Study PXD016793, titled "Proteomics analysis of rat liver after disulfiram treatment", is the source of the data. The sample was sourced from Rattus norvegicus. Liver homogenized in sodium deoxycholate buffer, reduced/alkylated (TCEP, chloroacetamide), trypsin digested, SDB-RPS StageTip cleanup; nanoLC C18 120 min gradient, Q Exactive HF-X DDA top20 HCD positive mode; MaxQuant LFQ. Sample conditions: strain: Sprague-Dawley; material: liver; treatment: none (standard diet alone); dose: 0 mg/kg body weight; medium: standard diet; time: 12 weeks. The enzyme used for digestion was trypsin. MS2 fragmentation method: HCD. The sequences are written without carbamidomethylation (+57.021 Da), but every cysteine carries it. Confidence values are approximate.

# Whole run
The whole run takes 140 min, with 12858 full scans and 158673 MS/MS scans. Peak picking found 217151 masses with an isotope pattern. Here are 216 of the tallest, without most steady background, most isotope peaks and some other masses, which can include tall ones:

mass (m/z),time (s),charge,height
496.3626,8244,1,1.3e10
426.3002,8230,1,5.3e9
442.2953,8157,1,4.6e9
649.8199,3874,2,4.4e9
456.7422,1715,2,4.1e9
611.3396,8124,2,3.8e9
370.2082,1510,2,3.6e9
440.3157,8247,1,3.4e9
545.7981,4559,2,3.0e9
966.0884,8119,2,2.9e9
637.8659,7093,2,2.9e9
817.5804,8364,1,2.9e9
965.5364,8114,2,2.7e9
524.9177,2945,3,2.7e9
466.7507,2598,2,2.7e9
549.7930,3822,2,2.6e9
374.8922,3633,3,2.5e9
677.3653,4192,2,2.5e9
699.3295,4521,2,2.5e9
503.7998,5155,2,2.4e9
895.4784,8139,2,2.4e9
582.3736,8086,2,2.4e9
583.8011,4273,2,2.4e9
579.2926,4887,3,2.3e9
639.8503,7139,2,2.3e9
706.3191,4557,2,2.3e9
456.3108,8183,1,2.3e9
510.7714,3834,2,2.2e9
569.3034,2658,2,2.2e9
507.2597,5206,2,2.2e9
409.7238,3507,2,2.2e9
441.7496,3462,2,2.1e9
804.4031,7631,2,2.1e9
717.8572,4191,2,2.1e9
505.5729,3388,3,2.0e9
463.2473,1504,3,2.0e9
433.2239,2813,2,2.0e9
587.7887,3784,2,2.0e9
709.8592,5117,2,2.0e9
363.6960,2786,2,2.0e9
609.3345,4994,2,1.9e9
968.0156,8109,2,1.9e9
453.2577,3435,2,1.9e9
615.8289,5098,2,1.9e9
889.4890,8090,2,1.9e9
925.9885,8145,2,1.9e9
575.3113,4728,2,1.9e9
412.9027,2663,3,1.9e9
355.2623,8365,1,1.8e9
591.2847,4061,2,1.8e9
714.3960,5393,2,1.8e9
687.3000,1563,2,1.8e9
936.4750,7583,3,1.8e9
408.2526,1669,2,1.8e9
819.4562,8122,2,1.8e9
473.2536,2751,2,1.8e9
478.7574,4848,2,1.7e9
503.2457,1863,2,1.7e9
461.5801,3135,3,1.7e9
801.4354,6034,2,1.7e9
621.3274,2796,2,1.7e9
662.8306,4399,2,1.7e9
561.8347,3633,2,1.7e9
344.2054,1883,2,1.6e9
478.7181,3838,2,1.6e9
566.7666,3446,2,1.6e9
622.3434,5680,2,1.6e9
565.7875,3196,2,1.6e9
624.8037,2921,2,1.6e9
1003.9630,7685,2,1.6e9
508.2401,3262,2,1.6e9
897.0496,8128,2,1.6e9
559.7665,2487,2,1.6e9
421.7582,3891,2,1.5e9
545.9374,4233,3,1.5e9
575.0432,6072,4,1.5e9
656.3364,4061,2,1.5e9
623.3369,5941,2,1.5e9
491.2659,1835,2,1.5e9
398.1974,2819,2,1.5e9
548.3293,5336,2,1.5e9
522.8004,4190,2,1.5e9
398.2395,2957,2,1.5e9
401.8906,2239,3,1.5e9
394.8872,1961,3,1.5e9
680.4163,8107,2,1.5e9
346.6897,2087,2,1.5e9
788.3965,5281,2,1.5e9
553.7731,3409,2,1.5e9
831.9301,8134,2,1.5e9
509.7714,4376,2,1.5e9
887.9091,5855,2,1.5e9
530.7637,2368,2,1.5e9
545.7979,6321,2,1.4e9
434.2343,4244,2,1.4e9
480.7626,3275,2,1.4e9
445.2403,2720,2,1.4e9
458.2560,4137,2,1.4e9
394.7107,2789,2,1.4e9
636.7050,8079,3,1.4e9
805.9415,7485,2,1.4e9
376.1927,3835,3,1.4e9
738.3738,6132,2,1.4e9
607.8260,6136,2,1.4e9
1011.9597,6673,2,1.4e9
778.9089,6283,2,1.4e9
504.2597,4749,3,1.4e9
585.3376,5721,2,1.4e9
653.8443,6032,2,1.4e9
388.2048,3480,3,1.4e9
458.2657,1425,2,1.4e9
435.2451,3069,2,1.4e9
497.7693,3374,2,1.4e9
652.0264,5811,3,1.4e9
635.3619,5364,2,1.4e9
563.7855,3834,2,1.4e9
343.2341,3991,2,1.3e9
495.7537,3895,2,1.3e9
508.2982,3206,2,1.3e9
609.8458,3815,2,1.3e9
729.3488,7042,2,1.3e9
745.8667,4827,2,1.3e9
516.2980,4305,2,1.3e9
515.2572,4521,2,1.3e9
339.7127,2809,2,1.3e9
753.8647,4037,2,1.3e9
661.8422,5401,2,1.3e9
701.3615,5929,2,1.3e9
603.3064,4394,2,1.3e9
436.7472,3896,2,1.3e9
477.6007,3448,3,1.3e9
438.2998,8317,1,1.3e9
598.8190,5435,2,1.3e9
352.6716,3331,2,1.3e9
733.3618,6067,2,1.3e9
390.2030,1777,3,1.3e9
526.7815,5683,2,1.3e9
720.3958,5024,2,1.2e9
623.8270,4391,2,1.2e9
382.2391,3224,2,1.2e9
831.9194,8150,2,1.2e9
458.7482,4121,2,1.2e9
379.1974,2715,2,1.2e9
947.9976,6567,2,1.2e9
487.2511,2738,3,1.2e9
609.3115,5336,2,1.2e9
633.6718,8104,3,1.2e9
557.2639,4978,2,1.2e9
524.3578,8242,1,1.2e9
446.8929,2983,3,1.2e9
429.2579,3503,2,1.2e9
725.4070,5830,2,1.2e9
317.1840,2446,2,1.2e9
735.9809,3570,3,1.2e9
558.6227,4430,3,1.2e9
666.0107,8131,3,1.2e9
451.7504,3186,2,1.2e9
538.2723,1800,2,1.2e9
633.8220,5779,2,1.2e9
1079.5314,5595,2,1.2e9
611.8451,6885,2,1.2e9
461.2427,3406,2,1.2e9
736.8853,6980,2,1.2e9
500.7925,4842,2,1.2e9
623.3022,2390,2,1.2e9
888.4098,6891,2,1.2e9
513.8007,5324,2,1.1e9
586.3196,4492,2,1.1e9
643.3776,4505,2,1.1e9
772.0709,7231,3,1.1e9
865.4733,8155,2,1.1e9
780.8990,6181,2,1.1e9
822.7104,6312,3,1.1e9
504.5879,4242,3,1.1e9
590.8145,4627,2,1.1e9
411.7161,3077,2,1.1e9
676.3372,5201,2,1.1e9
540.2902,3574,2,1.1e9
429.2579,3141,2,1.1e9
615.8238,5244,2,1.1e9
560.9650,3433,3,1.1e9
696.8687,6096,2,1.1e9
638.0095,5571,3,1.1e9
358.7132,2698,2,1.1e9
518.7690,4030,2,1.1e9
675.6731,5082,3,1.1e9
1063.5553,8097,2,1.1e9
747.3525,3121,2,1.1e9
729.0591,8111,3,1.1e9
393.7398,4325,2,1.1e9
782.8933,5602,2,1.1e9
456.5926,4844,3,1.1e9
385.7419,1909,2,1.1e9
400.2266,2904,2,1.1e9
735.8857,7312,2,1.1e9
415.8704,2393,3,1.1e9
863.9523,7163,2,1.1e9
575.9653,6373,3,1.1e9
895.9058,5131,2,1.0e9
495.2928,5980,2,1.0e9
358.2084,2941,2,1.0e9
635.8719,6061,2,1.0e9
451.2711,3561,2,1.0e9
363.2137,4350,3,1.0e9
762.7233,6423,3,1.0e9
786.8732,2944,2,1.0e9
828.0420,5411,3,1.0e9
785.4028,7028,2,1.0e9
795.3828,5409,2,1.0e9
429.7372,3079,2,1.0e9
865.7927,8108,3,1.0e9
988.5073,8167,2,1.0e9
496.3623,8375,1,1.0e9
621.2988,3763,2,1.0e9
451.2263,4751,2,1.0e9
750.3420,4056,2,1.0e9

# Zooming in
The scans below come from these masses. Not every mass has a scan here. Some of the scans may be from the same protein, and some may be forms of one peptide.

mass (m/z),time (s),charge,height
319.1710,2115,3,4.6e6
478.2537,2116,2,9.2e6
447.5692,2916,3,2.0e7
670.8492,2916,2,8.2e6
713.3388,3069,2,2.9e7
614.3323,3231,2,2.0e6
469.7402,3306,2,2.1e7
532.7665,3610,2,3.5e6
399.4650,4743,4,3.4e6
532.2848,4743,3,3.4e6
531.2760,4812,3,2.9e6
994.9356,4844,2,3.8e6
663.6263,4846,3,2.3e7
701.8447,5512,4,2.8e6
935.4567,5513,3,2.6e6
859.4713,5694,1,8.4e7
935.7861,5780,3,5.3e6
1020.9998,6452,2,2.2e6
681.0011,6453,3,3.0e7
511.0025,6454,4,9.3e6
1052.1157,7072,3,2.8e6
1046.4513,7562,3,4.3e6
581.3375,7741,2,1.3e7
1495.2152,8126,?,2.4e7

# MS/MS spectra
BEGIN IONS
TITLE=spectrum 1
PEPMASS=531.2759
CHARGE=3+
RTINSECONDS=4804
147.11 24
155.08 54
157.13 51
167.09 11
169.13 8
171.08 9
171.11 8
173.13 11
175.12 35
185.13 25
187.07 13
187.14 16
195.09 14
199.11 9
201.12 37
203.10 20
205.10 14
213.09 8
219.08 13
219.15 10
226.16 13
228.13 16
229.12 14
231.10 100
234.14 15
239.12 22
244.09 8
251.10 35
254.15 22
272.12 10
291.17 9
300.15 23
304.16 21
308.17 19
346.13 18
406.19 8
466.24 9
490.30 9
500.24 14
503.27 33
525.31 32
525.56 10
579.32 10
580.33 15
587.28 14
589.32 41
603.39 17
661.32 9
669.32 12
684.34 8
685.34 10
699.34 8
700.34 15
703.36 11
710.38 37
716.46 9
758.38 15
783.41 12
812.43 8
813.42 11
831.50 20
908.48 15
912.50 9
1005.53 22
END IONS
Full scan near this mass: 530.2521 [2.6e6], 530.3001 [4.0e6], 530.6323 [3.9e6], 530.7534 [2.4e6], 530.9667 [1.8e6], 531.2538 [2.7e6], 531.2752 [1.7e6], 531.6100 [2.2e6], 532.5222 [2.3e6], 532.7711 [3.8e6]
Assigned peaks:
147.11 y_1 +K
234.14 y_2 +S
500.24 y_4 +HE
710.38 y_6 +PL
908.48 y_8 +PT
1005.53 y_9 +P
503.27 y_9++
155.08 b_2 +GP
254.15 b_3 +V
587.28 b_6 +FGE
684.34 b_7 +P
661.32 y_12-NH3++
226.16 a_3
304.16 internal VFG
Peptide call: GPVFGEPPTPLHESK
Confidence: near certain

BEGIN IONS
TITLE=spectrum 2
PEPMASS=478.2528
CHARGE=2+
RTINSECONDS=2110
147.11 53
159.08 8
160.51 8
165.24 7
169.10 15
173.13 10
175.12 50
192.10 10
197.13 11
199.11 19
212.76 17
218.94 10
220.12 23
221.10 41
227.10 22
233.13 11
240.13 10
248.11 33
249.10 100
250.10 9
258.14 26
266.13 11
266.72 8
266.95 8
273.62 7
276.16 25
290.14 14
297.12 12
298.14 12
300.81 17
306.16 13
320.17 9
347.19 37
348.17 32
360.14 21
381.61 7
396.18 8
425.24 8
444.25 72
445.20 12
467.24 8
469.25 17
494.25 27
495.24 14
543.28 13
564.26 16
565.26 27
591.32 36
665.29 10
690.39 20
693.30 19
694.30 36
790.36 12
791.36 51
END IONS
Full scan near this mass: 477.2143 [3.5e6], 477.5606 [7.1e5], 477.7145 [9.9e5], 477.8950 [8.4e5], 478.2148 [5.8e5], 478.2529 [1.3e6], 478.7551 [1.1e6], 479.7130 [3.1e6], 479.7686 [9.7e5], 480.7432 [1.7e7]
Assigned peaks:
147.11 y_1 +K
276.16 y_2 +E
444.25 y_4 +PA
591.32 y_5 +F
690.39 y_6 +V
266.13 b_2 +QH
258.14 y_2-H2O
248.11 b_2-H2O
249.10 b_2-NH3
347.19 b_3-H2O
348.17 b_3-NH3
494.25 b_4-H2O
495.24 b_4-NH3
469.25 p-H2O++
169.10 internal PA
298.14 internal PAE
Peptide call: QHVFPAEK
Confidence: near certain

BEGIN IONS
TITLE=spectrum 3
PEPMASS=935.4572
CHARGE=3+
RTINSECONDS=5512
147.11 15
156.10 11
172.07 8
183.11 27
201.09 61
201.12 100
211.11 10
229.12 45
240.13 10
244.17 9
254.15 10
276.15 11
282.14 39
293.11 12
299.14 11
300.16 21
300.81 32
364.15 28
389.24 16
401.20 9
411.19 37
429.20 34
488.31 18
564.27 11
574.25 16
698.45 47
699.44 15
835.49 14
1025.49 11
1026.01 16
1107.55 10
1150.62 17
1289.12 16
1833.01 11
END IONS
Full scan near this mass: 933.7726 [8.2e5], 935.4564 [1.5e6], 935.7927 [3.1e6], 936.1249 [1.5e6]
Assigned peaks:
147.11 y_1 +K
276.15 y_2 +E
389.24 y_3 +I
488.31 y_4 +V
698.45 y_6 +PL
1150.62 y_9 +WEH
229.12 b_2 +EV
300.16 b_3 +A
429.20 b_4 +E
211.11 b_2-H2O
282.14 b_3-H2O
411.19 b_4-H2O
574.25 b_5-H2O
201.12 a_2
401.20 a_4
172.07 internal NG
201.09 internal AE
293.11 internal EY
364.15 internal AEY
Peptide call: EVAEYYAQNGNSAEKWEHPLVIEK
Confidence: very likely

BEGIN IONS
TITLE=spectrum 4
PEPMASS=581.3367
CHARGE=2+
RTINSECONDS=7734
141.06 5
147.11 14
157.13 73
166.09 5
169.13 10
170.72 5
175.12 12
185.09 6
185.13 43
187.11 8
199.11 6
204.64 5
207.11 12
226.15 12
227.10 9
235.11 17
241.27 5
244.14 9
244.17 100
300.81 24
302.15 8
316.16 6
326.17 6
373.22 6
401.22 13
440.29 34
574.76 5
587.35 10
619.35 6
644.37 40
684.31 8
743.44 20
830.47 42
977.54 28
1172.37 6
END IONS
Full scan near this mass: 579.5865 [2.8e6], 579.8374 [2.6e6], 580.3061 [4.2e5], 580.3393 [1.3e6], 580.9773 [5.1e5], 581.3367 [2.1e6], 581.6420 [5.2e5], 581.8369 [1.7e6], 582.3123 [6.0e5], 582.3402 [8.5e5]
Assigned peaks:
147.11 y_1 +K
244.17 y_2 +P
440.29 y_4 +PV
587.35 y_5 +F
644.37 y_6 +G
743.44 y_7 +V
830.47 y_8 +S
977.54 y_9 +F
185.13 b_2 +AL
226.15 y_2-H2O
401.22 b_4-H2O
157.13 a_2
187.11 internal SV
207.11 internal FS-CO
235.11 internal FS
302.15 internal GFP
Peptide call: ALFSVGFPVPK
Confidence: near certain

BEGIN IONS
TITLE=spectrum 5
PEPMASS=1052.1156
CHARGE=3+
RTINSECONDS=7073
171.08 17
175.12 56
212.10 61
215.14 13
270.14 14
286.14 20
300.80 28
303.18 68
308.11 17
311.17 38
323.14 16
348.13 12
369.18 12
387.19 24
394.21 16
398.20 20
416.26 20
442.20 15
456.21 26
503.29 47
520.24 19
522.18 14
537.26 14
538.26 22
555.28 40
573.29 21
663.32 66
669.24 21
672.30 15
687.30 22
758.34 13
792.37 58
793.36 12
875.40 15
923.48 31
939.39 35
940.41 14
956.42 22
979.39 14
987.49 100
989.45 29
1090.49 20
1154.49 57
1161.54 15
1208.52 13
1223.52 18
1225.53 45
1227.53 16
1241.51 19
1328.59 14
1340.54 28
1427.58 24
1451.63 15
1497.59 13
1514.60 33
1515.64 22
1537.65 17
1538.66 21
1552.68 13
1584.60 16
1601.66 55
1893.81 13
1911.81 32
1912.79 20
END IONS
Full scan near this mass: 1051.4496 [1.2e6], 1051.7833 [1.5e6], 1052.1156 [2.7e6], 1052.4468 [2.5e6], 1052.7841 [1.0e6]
Assigned peaks:
175.12 y_1 +R
303.18 y_2 +Q
416.26 y_3 +I
503.29 y_4 +S
663.32 y_5 +C
792.37 y_6 +E
939.39 y_7 +M[+15.9949]
1154.49 y_9 +TN
1225.53 y_10 +A
1340.54 y_11 +D
1427.58 y_12 +S
1514.60 y_13 +S
1601.66 y_14 +S
1911.81 y_17 +PNV
956.42 y_17++
286.14 b_3 +GDI
387.19 b_4 +T
573.29 b_6 +SV
1241.51 b_11
875.40 y_7-CH4SO
989.45 y_8-CH4SO
1090.49 y_9-CH4SO
1208.52 y_10-NH3
1497.59 y_13-NH3
1537.65 y_14-CH4SO
1584.60 y_14-NH3
1893.81 y_17-H2O
369.18 b_4-H2O
456.21 b_5-H2O
555.28 b_6-H2O
1223.52 b_11-H2O
212.10 internal PN
215.14 internal IT
308.11 internal FC
311.17 internal PNV
398.20 internal PNVS
442.20 internal TEPN
1538.66 y_14-CH4SO iso1
Peptide call: GDITSVFCMTEPNVSSSDATNM[+15.9949]ECSIQR selected as M+2
Confidence: near certain

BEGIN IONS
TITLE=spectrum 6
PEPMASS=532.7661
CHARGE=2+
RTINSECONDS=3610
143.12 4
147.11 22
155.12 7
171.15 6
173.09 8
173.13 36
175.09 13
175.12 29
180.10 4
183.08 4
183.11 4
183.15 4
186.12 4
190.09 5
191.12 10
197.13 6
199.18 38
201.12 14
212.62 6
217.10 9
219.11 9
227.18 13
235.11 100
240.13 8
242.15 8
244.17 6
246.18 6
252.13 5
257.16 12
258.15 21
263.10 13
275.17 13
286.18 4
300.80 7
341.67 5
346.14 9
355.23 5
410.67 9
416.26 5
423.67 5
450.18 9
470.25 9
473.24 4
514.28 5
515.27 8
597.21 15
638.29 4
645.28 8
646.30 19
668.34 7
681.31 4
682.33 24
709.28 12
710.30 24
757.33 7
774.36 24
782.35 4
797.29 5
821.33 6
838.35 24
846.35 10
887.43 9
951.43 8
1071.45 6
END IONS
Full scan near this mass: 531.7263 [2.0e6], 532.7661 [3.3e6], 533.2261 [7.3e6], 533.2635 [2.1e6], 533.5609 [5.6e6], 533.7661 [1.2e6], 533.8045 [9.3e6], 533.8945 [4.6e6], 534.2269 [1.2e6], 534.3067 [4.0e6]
Assigned peaks:
175.12 y_1 +R
450.18 y_3 +CD
597.21 y_4 +M[+15.9949]
710.30 y_5 +I
838.35 y_6 +Q
951.43 y_7 +L
227.18 b_2 +IL
355.23 b_3 +Q
646.30 y_5-CH4SO
774.36 y_6-CH4SO
821.33 y_6-NH3
410.67 y_6-H2O++
199.18 a_2
Peptide call: ILQIM[+15.9949]CDR
Confidence: near certain

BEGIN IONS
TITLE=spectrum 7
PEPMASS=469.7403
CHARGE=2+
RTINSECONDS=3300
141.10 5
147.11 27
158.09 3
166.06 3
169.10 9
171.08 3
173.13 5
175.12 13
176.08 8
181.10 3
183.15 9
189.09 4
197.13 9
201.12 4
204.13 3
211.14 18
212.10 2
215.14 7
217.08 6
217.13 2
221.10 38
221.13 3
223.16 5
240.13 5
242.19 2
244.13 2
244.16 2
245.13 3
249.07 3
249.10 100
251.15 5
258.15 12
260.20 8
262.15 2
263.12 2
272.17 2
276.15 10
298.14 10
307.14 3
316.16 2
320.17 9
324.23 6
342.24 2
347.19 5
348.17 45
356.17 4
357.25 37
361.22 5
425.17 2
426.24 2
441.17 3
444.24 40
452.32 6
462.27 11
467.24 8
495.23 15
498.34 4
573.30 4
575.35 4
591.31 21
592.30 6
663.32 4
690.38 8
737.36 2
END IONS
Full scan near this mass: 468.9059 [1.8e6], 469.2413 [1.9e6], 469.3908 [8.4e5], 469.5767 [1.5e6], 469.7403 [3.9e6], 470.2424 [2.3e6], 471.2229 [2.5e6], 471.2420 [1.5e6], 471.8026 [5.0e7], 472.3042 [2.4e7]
Relative to scan 2, this peptide measures about 17.02 Da lighter. The peaks in common include scan 2's y_1, y_2, y_4, y_5 and y_6. Shifted by that mass: scan 2's b_2 to 249.10.
Assigned peaks:
147.11 y_1 +K
276.15 y_2 +E
347.19 y_3 +A
444.24 y_4 +P
591.31 y_5 +F
690.38 y_6 +V
249.10 b_2 +[-17.0265]-QH
348.17 b_3 +V
495.23 b_4 +F
663.32 b_6 +PA
258.15 y_2-H2O
426.24 y_4-H2O
573.30 y_5-H2O
221.10 a_2
320.17 a_3
467.24 a_4
141.10 internal PA-CO
169.10 internal PA
217.13 internal FP-CO
245.13 internal FP
298.14 internal PAE
Peptide call: [-17.0265]-QHVFPAEK
Confidence: near certain

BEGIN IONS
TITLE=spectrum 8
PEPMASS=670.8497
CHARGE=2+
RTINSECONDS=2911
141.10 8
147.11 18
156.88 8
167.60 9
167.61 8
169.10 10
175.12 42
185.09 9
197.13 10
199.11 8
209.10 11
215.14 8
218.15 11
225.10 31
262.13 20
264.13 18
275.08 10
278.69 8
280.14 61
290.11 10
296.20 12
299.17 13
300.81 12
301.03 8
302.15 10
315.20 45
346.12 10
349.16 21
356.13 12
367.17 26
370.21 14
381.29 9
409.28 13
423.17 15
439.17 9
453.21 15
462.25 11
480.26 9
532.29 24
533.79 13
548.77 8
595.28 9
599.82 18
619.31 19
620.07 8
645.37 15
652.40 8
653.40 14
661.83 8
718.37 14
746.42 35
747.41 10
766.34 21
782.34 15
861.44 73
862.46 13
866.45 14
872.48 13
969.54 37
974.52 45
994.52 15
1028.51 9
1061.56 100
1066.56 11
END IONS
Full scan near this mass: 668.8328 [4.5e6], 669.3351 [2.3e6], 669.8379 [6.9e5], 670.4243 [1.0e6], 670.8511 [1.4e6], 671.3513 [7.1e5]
Assigned peaks:
175.12 y_1 +R
532.29 y_6
645.37 y_7 +L
746.42 y_8 +T
861.44 y_9 +D
974.52 y_10 +I
1061.56 y_11 +S
599.82 y_12++ +H
280.14 b_3 +AAH
367.17 b_4 +S
480.26 b_5 +I
595.28 b_6 +D
866.45 b_9 +TLG
262.13 b_3-H2O
349.16 b_4-H2O
462.25 b_5-H2O
661.83 p-H2O++
197.13 internal TL-H2O
209.10 internal AH
215.14 internal TL
225.10 internal HS
453.21 internal HSID
Peptide call: AAHSIDTLGSAAAR
Confidence: near certain

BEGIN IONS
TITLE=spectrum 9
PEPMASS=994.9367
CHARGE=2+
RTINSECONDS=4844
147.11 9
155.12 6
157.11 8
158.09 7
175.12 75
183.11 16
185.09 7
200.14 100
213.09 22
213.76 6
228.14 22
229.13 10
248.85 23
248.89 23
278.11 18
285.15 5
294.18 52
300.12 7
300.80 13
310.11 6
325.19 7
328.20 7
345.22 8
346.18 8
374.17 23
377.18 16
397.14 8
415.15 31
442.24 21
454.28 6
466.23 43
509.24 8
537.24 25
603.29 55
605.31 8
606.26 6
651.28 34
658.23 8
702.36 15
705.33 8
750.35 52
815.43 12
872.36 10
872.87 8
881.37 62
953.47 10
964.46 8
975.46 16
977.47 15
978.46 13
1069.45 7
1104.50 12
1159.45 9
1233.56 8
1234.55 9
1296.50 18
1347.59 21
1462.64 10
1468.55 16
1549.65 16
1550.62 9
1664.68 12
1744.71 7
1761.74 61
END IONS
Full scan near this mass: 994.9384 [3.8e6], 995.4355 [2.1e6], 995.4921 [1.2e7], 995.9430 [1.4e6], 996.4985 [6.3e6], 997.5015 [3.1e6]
Assigned peaks:
147.11 y_1 +K
294.18 y_2 +F
466.23 y_4 +GD
603.29 y_5 +H
702.36 y_6 +V
815.43 y_7 +L
975.46 y_8 +C
1104.50 y_9 +E
1233.56 y_10 +E
1347.59 y_11 +N
1462.64 y_12 +D
1549.65 y_13 +S
1664.68 y_14 +D
1761.74 y_15 +P
881.37 y_15++
228.14 b_2 +NL
325.19 b_3 +P
1744.71 y_15-NH3
872.36 y_15-H2O++
872.87 y_15-NH3++
509.24 b_5-H2O
200.14 a_2
185.09 internal PD-CO
213.09 internal PD
300.12 internal PDS
310.11 internal HGD
415.15 internal PDSD
658.23 internal PDSDNE
Peptide call: NLPDSDNEECLVHGDFK
Confidence: near certain

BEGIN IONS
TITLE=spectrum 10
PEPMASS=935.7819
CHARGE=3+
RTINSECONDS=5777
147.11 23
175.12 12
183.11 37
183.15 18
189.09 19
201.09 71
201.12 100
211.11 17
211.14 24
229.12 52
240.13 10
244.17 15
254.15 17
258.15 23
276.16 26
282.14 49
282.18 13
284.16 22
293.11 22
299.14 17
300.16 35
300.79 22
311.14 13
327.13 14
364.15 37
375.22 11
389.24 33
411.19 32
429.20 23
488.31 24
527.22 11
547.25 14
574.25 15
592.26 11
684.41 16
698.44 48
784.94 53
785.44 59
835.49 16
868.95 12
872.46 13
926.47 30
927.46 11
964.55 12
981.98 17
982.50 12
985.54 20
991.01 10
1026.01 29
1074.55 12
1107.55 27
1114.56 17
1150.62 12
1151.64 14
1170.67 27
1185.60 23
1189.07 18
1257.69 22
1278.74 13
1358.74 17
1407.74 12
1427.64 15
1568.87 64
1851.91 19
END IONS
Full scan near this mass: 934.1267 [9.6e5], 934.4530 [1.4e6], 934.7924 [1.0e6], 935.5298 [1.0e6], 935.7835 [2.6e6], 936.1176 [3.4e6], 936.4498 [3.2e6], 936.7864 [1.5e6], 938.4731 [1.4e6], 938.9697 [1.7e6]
Relative to scan 3, the neutral mass is about 0.97 Da heavier. The peaks in common include scan 3's b_3, b_4, y_1, y_2, y_3, y_4, y_6 and y_9.
Assigned peaks:
147.11 y_1 +K
276.16 y_2 +E
389.24 y_3 +I
488.31 y_4 +V
698.44 y_6 +PL
835.49 y_7 +H
964.55 y_8 +E
1150.62 y_9 +W
1278.74 y_10 +K
1407.74 y_11 +E
868.95 y_15++
1851.91 y_16 +N[+0.9840]
926.47 y_16++
1026.01 y_18++ +AQ
1107.55 y_19++ +Y
1189.07 y_20++ +Y
229.12 b_2 +EV
300.16 b_3 +A
429.20 b_4 +E
592.26 b_5 +Y
258.15 y_2-H2O
981.98 y_17-NH3++
211.11 b_2-H2O
282.14 b_3-H2O
411.19 b_4-H2O
574.25 b_5-H2O
201.12 a_2
183.15 internal PL-CO
201.09 internal AE
211.14 internal PL
293.11 internal EY
299.14 internal YY-CO
327.13 internal YY
364.15 internal AEY
527.22 internal AEYY
Peptide call: EVAEYYAQN[+0.9840]GNSAEKWEHPLVIEK
Confidence: near certain

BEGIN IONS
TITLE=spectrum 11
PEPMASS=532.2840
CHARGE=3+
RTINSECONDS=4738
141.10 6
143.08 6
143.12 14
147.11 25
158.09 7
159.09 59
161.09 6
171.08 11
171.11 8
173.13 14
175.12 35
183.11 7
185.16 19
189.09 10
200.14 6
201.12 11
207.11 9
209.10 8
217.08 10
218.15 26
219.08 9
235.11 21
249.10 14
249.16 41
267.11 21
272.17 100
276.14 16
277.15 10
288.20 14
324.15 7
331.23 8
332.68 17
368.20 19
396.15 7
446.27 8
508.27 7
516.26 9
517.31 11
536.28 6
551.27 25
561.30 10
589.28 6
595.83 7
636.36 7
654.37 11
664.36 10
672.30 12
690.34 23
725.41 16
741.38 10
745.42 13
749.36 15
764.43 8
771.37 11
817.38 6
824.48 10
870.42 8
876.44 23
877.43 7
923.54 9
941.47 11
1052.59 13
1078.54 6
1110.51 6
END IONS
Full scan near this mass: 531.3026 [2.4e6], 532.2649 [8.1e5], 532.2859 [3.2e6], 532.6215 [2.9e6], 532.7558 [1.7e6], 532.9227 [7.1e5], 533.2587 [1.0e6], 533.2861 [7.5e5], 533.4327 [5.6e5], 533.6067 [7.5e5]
Assigned peaks:
147.11 y_1 +K
218.15 y_2 +A
331.23 y_3 +I
517.31 y_4 +W
654.37 y_5 +H
725.41 y_6 +A
824.48 y_7 +V
923.54 y_8 +V
1052.59 y_9 +E
741.38 y_12++ +YEH
277.15 b_2 +LY
672.30 b_5 +EHE
771.37 b_6 +V
870.42 b_7 +V
941.47 b_8 +A
1078.54 b_9 +H
200.14 y_2-H2O
201.12 y_2-NH3
249.16 a_2
396.15 internal EHE
508.27 internal AHWI
159.09 Imm-W
Peptide call: LYEHEVVAHWIAK
Confidence: near certain

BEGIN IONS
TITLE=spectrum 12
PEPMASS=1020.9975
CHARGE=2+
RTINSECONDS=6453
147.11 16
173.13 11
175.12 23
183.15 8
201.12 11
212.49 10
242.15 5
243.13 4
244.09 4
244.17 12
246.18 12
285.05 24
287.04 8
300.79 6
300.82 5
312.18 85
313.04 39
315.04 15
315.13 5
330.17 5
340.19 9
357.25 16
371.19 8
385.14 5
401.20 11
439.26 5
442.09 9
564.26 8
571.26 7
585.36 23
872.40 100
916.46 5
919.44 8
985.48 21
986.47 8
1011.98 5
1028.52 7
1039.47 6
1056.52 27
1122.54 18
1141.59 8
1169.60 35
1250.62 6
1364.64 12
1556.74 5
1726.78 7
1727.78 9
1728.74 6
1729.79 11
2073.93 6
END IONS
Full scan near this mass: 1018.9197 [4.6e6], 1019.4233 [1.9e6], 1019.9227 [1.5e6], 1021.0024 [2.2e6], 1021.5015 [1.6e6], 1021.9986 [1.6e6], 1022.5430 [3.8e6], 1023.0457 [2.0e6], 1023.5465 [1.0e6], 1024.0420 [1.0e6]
Assigned peaks:
175.12 y_1 +R
312.18 y_2 +H
571.26 y_5 +GSD
872.40 y_8 +PGF
985.48 y_9 +L
1122.54 y_10 +H
1250.62 y_11 +Q
1364.64 y_12 +N
201.12 b_2 +SL
330.17 b_3 +E
401.20 b_4 +A
564.26 b_5 +Y
919.44 b_8 +LNQ
1056.52 b_9 +H
1169.60 b_10 +L
1729.79 b_16
1039.47 b_9-NH3
173.13 a_2
1028.52 a_9
1141.59 a_10
1011.98 p-H2O++
243.13 internal LE
Peptide call: SLEAYLNQHLPGFGSDHR
Confidence: near certain

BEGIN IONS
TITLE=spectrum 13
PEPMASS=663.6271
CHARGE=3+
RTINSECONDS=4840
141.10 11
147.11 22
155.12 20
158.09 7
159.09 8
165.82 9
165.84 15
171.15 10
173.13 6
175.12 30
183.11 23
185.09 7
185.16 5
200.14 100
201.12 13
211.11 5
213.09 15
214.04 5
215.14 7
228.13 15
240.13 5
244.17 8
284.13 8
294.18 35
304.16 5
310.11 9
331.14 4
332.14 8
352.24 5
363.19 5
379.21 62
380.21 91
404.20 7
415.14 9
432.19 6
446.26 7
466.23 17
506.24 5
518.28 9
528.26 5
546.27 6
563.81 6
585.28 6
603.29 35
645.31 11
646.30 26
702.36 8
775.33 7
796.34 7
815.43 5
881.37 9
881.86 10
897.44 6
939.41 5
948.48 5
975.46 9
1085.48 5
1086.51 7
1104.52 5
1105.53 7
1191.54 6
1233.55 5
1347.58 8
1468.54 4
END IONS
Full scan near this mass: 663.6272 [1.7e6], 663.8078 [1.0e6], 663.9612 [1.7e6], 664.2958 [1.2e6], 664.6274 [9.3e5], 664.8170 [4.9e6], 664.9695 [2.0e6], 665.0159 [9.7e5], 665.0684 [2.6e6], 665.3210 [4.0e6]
The same neutral mass as scan 9, at another charge and at about the same time. Recurring here: that scan's y_5, y_6, y_7, y_8, y_9, y_10, y_11 and y_15++.
Assigned peaks:
147.11 y_1 +K
294.18 y_2 +F
466.23 y_4 +GD
603.29 y_5 +H
702.36 y_6 +V
815.43 y_7 +L
975.46 y_8 +C
1104.52 y_9 +E
1233.55 y_10 +E
1347.58 y_11 +N
775.33 y_13++ +SD
881.37 y_15++ +PD
228.13 b_2 +NL
585.28 y_5-H2O
1086.51 y_9-H2O
211.11 b_2-NH3
200.14 a_2
310.11 internal HGD
415.14 internal PDSD
1105.53 y_9 iso1
Peptide call: NLPDSDNEECLVHGDFK
Confidence: near certain

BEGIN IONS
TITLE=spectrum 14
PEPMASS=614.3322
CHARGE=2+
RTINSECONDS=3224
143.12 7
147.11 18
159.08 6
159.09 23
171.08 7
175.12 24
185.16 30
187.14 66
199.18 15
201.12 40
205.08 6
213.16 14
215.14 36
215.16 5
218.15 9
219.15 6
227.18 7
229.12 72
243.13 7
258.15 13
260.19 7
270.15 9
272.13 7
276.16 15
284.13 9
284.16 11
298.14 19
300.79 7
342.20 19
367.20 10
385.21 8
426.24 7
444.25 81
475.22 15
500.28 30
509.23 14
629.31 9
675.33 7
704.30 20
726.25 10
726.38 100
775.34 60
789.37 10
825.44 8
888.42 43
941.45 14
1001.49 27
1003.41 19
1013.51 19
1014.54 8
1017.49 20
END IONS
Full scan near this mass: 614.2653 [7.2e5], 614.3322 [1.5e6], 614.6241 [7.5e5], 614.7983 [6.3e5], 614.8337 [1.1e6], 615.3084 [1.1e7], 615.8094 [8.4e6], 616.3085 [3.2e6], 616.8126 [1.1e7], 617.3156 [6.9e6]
Assigned peaks:
147.11 y_1 +K
218.15 y_2 +A
629.31 y_6
726.38 y_7 +P
825.44 y_8 +V
1013.51 y_10 +ST
215.14 b_2 +TL
201.12 y_2-NH3
284.16 b_3-H2O
385.21 b_4-H2O
187.14 a_2
509.23 internal PPQAD
Peptide call: TLSTVPPQADAK
Confidence: near certain

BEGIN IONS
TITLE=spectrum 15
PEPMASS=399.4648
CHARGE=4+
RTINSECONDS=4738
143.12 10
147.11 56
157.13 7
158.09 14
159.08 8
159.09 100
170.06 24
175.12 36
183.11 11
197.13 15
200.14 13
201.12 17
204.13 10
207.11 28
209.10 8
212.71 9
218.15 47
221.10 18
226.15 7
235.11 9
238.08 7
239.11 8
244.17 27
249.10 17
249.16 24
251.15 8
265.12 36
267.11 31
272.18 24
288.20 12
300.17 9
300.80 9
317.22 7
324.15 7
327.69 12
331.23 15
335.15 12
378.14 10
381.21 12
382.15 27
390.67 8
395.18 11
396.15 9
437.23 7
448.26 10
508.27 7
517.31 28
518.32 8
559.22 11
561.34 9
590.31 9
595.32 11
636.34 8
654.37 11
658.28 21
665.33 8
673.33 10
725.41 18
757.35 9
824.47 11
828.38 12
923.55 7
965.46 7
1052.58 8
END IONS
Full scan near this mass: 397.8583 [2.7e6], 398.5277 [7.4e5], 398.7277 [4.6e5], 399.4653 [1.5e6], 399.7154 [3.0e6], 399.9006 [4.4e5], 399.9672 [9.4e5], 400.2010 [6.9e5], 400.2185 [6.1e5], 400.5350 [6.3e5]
The same neutral mass as scan 11, at another charge and at about the same time. The peaks in common include scan 11's y_2, y_3, y_4, y_5, y_6, y_7, y_8 and y_9.
Assigned peaks:
147.11 y_1 +K
218.15 y_2 +A
331.23 y_3 +I
517.31 y_4 +W
654.37 y_5 +H
327.69 y_5++
725.41 y_6 +A
824.47 y_7 +V
923.55 y_8 +V
1052.58 y_9 +E
595.32 y_10++ +H
200.14 y_2-H2O
201.12 y_2-NH3
249.16 a_2
378.14 internal EHE-H2O
395.18 internal AHW
396.15 internal EHE
437.23 internal HWI
508.27 internal AHWI
559.22 internal YEHE
159.09 Imm-W
Peptide call: LYEHEVVAHWIAK
Confidence: near certain

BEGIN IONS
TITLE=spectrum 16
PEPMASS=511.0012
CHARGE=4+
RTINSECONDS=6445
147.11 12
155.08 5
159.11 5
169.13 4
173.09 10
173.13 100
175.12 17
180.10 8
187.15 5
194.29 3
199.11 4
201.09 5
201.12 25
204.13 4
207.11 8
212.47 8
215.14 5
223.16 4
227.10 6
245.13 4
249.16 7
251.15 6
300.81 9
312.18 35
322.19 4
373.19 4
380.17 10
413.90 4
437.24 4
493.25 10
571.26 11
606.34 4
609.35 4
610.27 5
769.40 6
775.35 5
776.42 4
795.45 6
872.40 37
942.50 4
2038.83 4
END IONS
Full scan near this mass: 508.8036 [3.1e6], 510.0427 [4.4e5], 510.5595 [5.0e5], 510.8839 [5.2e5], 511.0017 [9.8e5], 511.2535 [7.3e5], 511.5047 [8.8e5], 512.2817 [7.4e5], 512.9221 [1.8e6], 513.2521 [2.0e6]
The same neutral mass as scan 12, at another charge and at about the same time. Recurring here: that scan's b_2, y_1, y_2, y_5 and y_8.
Assigned peaks:
175.12 y_1 +R
312.18 y_2 +H
571.26 y_5 +GSD
775.35 y_7 +GF
872.40 y_8 +P
201.12 b_2 +SL
173.13 a_2
155.08 internal PG
173.09 internal EA-CO
201.09 internal EA
223.16 internal HL-CO
251.15 internal HL
380.17 internal NQH
493.25 internal LNQH
Peptide call: SLEAYLNQHLPGFGSDHR
Confidence: very likely

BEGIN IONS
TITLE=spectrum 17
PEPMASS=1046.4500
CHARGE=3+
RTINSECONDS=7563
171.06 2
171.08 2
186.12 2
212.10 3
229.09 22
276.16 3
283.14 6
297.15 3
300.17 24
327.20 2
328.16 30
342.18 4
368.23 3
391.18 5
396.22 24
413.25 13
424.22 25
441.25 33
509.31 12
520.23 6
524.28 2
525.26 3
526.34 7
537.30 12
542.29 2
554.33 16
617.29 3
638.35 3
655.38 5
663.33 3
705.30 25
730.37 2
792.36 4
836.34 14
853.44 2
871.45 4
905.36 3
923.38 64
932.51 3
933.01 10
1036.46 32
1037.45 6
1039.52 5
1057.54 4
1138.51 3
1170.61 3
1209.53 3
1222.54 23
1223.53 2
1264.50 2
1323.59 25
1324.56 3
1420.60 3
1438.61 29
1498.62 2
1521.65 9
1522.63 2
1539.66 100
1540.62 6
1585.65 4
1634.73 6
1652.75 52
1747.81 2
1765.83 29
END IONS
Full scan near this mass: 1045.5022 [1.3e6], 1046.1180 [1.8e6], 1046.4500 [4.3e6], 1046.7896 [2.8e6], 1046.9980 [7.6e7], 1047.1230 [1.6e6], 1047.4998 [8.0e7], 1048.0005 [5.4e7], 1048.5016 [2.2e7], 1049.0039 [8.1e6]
Assigned peaks:
663.33 y_5
792.36 y_6 +E
1037.45 y_8 +NM
1138.51 y_9 +T
1209.53 y_10 +A
1324.56 y_11 +D
1498.62 y_13 +SS
1585.65 y_14 +S
Peptide call: GDITSVFCMTEPNVSSSDATNMECSIQR selected as M+1
Confidence: very likely

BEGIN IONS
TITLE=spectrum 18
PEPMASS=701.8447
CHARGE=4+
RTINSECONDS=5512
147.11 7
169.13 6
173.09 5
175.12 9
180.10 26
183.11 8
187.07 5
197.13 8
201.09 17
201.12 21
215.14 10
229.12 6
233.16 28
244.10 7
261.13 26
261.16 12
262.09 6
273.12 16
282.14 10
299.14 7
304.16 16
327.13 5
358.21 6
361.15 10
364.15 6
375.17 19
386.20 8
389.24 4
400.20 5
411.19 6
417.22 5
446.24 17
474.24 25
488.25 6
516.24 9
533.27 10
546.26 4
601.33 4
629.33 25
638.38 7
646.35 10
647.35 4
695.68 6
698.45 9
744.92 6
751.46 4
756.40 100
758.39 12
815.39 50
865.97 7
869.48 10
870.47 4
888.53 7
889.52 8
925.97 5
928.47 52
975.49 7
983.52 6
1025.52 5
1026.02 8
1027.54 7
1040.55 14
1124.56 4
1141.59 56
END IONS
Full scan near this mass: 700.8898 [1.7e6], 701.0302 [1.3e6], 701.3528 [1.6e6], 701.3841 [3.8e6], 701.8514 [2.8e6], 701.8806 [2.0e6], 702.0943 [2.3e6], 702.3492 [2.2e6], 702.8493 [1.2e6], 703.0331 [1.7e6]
The same neutral mass as scan 3, in a different charge state and at about the same time. Shared peaks include scan 3's b_2, y_1, y_3 and y_6.
Assigned peaks:
147.11 y_1 +K
389.24 y_3 +IE
698.45 y_6 +PLV
925.97 y_16++
1025.52 y_18++ +AQ
229.12 b_2 +EV
282.14 b_3-H2O
411.19 b_4-H2O
201.12 a_2
1026.02 y_18++ iso1
Peptide call: EVAEYYAQNGNSAEKWEHPLVIEK
Confidence: very likely
Likely also present: IM[+15.9949]NVIGEPIDER [z=2] - y_1 175.12, b_2 261.13, y_2 304.16, b_3 375.17, b_4 474.24, y_5 629.33, y_7 815.39, y_8 928.47, b_9 983.52, y_9 1027.54, y_10 1141.59

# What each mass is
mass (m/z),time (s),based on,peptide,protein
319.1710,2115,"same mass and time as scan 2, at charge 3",QHVFPAEK,Acad11
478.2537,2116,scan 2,QHVFPAEK,Acad11
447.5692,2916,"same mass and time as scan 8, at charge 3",AAHSIDTLGSAAAR,Acad11
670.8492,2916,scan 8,AAHSIDTLGSAAAR,Acad11
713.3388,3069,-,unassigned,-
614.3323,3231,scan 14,TLSTVPPQADAK,Acad11
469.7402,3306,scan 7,[-17.0265]-QHVFPAEK,Acad11
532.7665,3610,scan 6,ILQIM[+15.9949]CDR,Acad11
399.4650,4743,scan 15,LYEHEVVAHWIAK,Acad11
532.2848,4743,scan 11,LYEHEVVAHWIAK,Acad11
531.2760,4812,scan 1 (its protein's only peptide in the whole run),GPVFGEPPTPLHESK,Sigirr (rests on one peptide)
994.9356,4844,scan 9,NLPDSDNEECLVHGDFK,Acad11
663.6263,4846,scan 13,NLPDSDNEECLVHGDFK,Acad11
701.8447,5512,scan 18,EVAEYYAQNGNSAEKWEHPLVIEK,Acad11
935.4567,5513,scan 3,EVAEYYAQNGNSAEKWEHPLVIEK,Acad11
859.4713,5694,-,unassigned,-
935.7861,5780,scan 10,EVAEYYAQN[+0.9840]GNSAEKWEHPLVIEK,Acad11
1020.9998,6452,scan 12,SLEAYLNQHLPGFGSDHR,Acad11
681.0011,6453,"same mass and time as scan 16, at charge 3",SLEAYLNQHLPGFGSDHR,Acad11
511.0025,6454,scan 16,SLEAYLNQHLPGFGSDHR,Acad11
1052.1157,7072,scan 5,GDITSVFCMTEPNVSSSDATNM[+15.9949]ECSIQR selected as M+2,Acad11
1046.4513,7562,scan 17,GDITSVFCMTEPNVSSSDATNMECSIQR selected as M+1,Acad11
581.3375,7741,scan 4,ALFSVGFPVPK,Acad11
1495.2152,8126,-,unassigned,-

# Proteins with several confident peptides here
- Scans 2, 3, 4, 5, 6, 7, 8, 9, 10, 11, 12, 13, 14, 15, 16, 17 and 18: 10 peptides of Acyl-CoA dehydrogenase family member 11 (Acad11, B3DMA2). These scans cover residues 22-39, 91-101, 206-222, 357-368, 391-422, 497-524, 645-652, 663-675 and 690-703 of its 779 residues.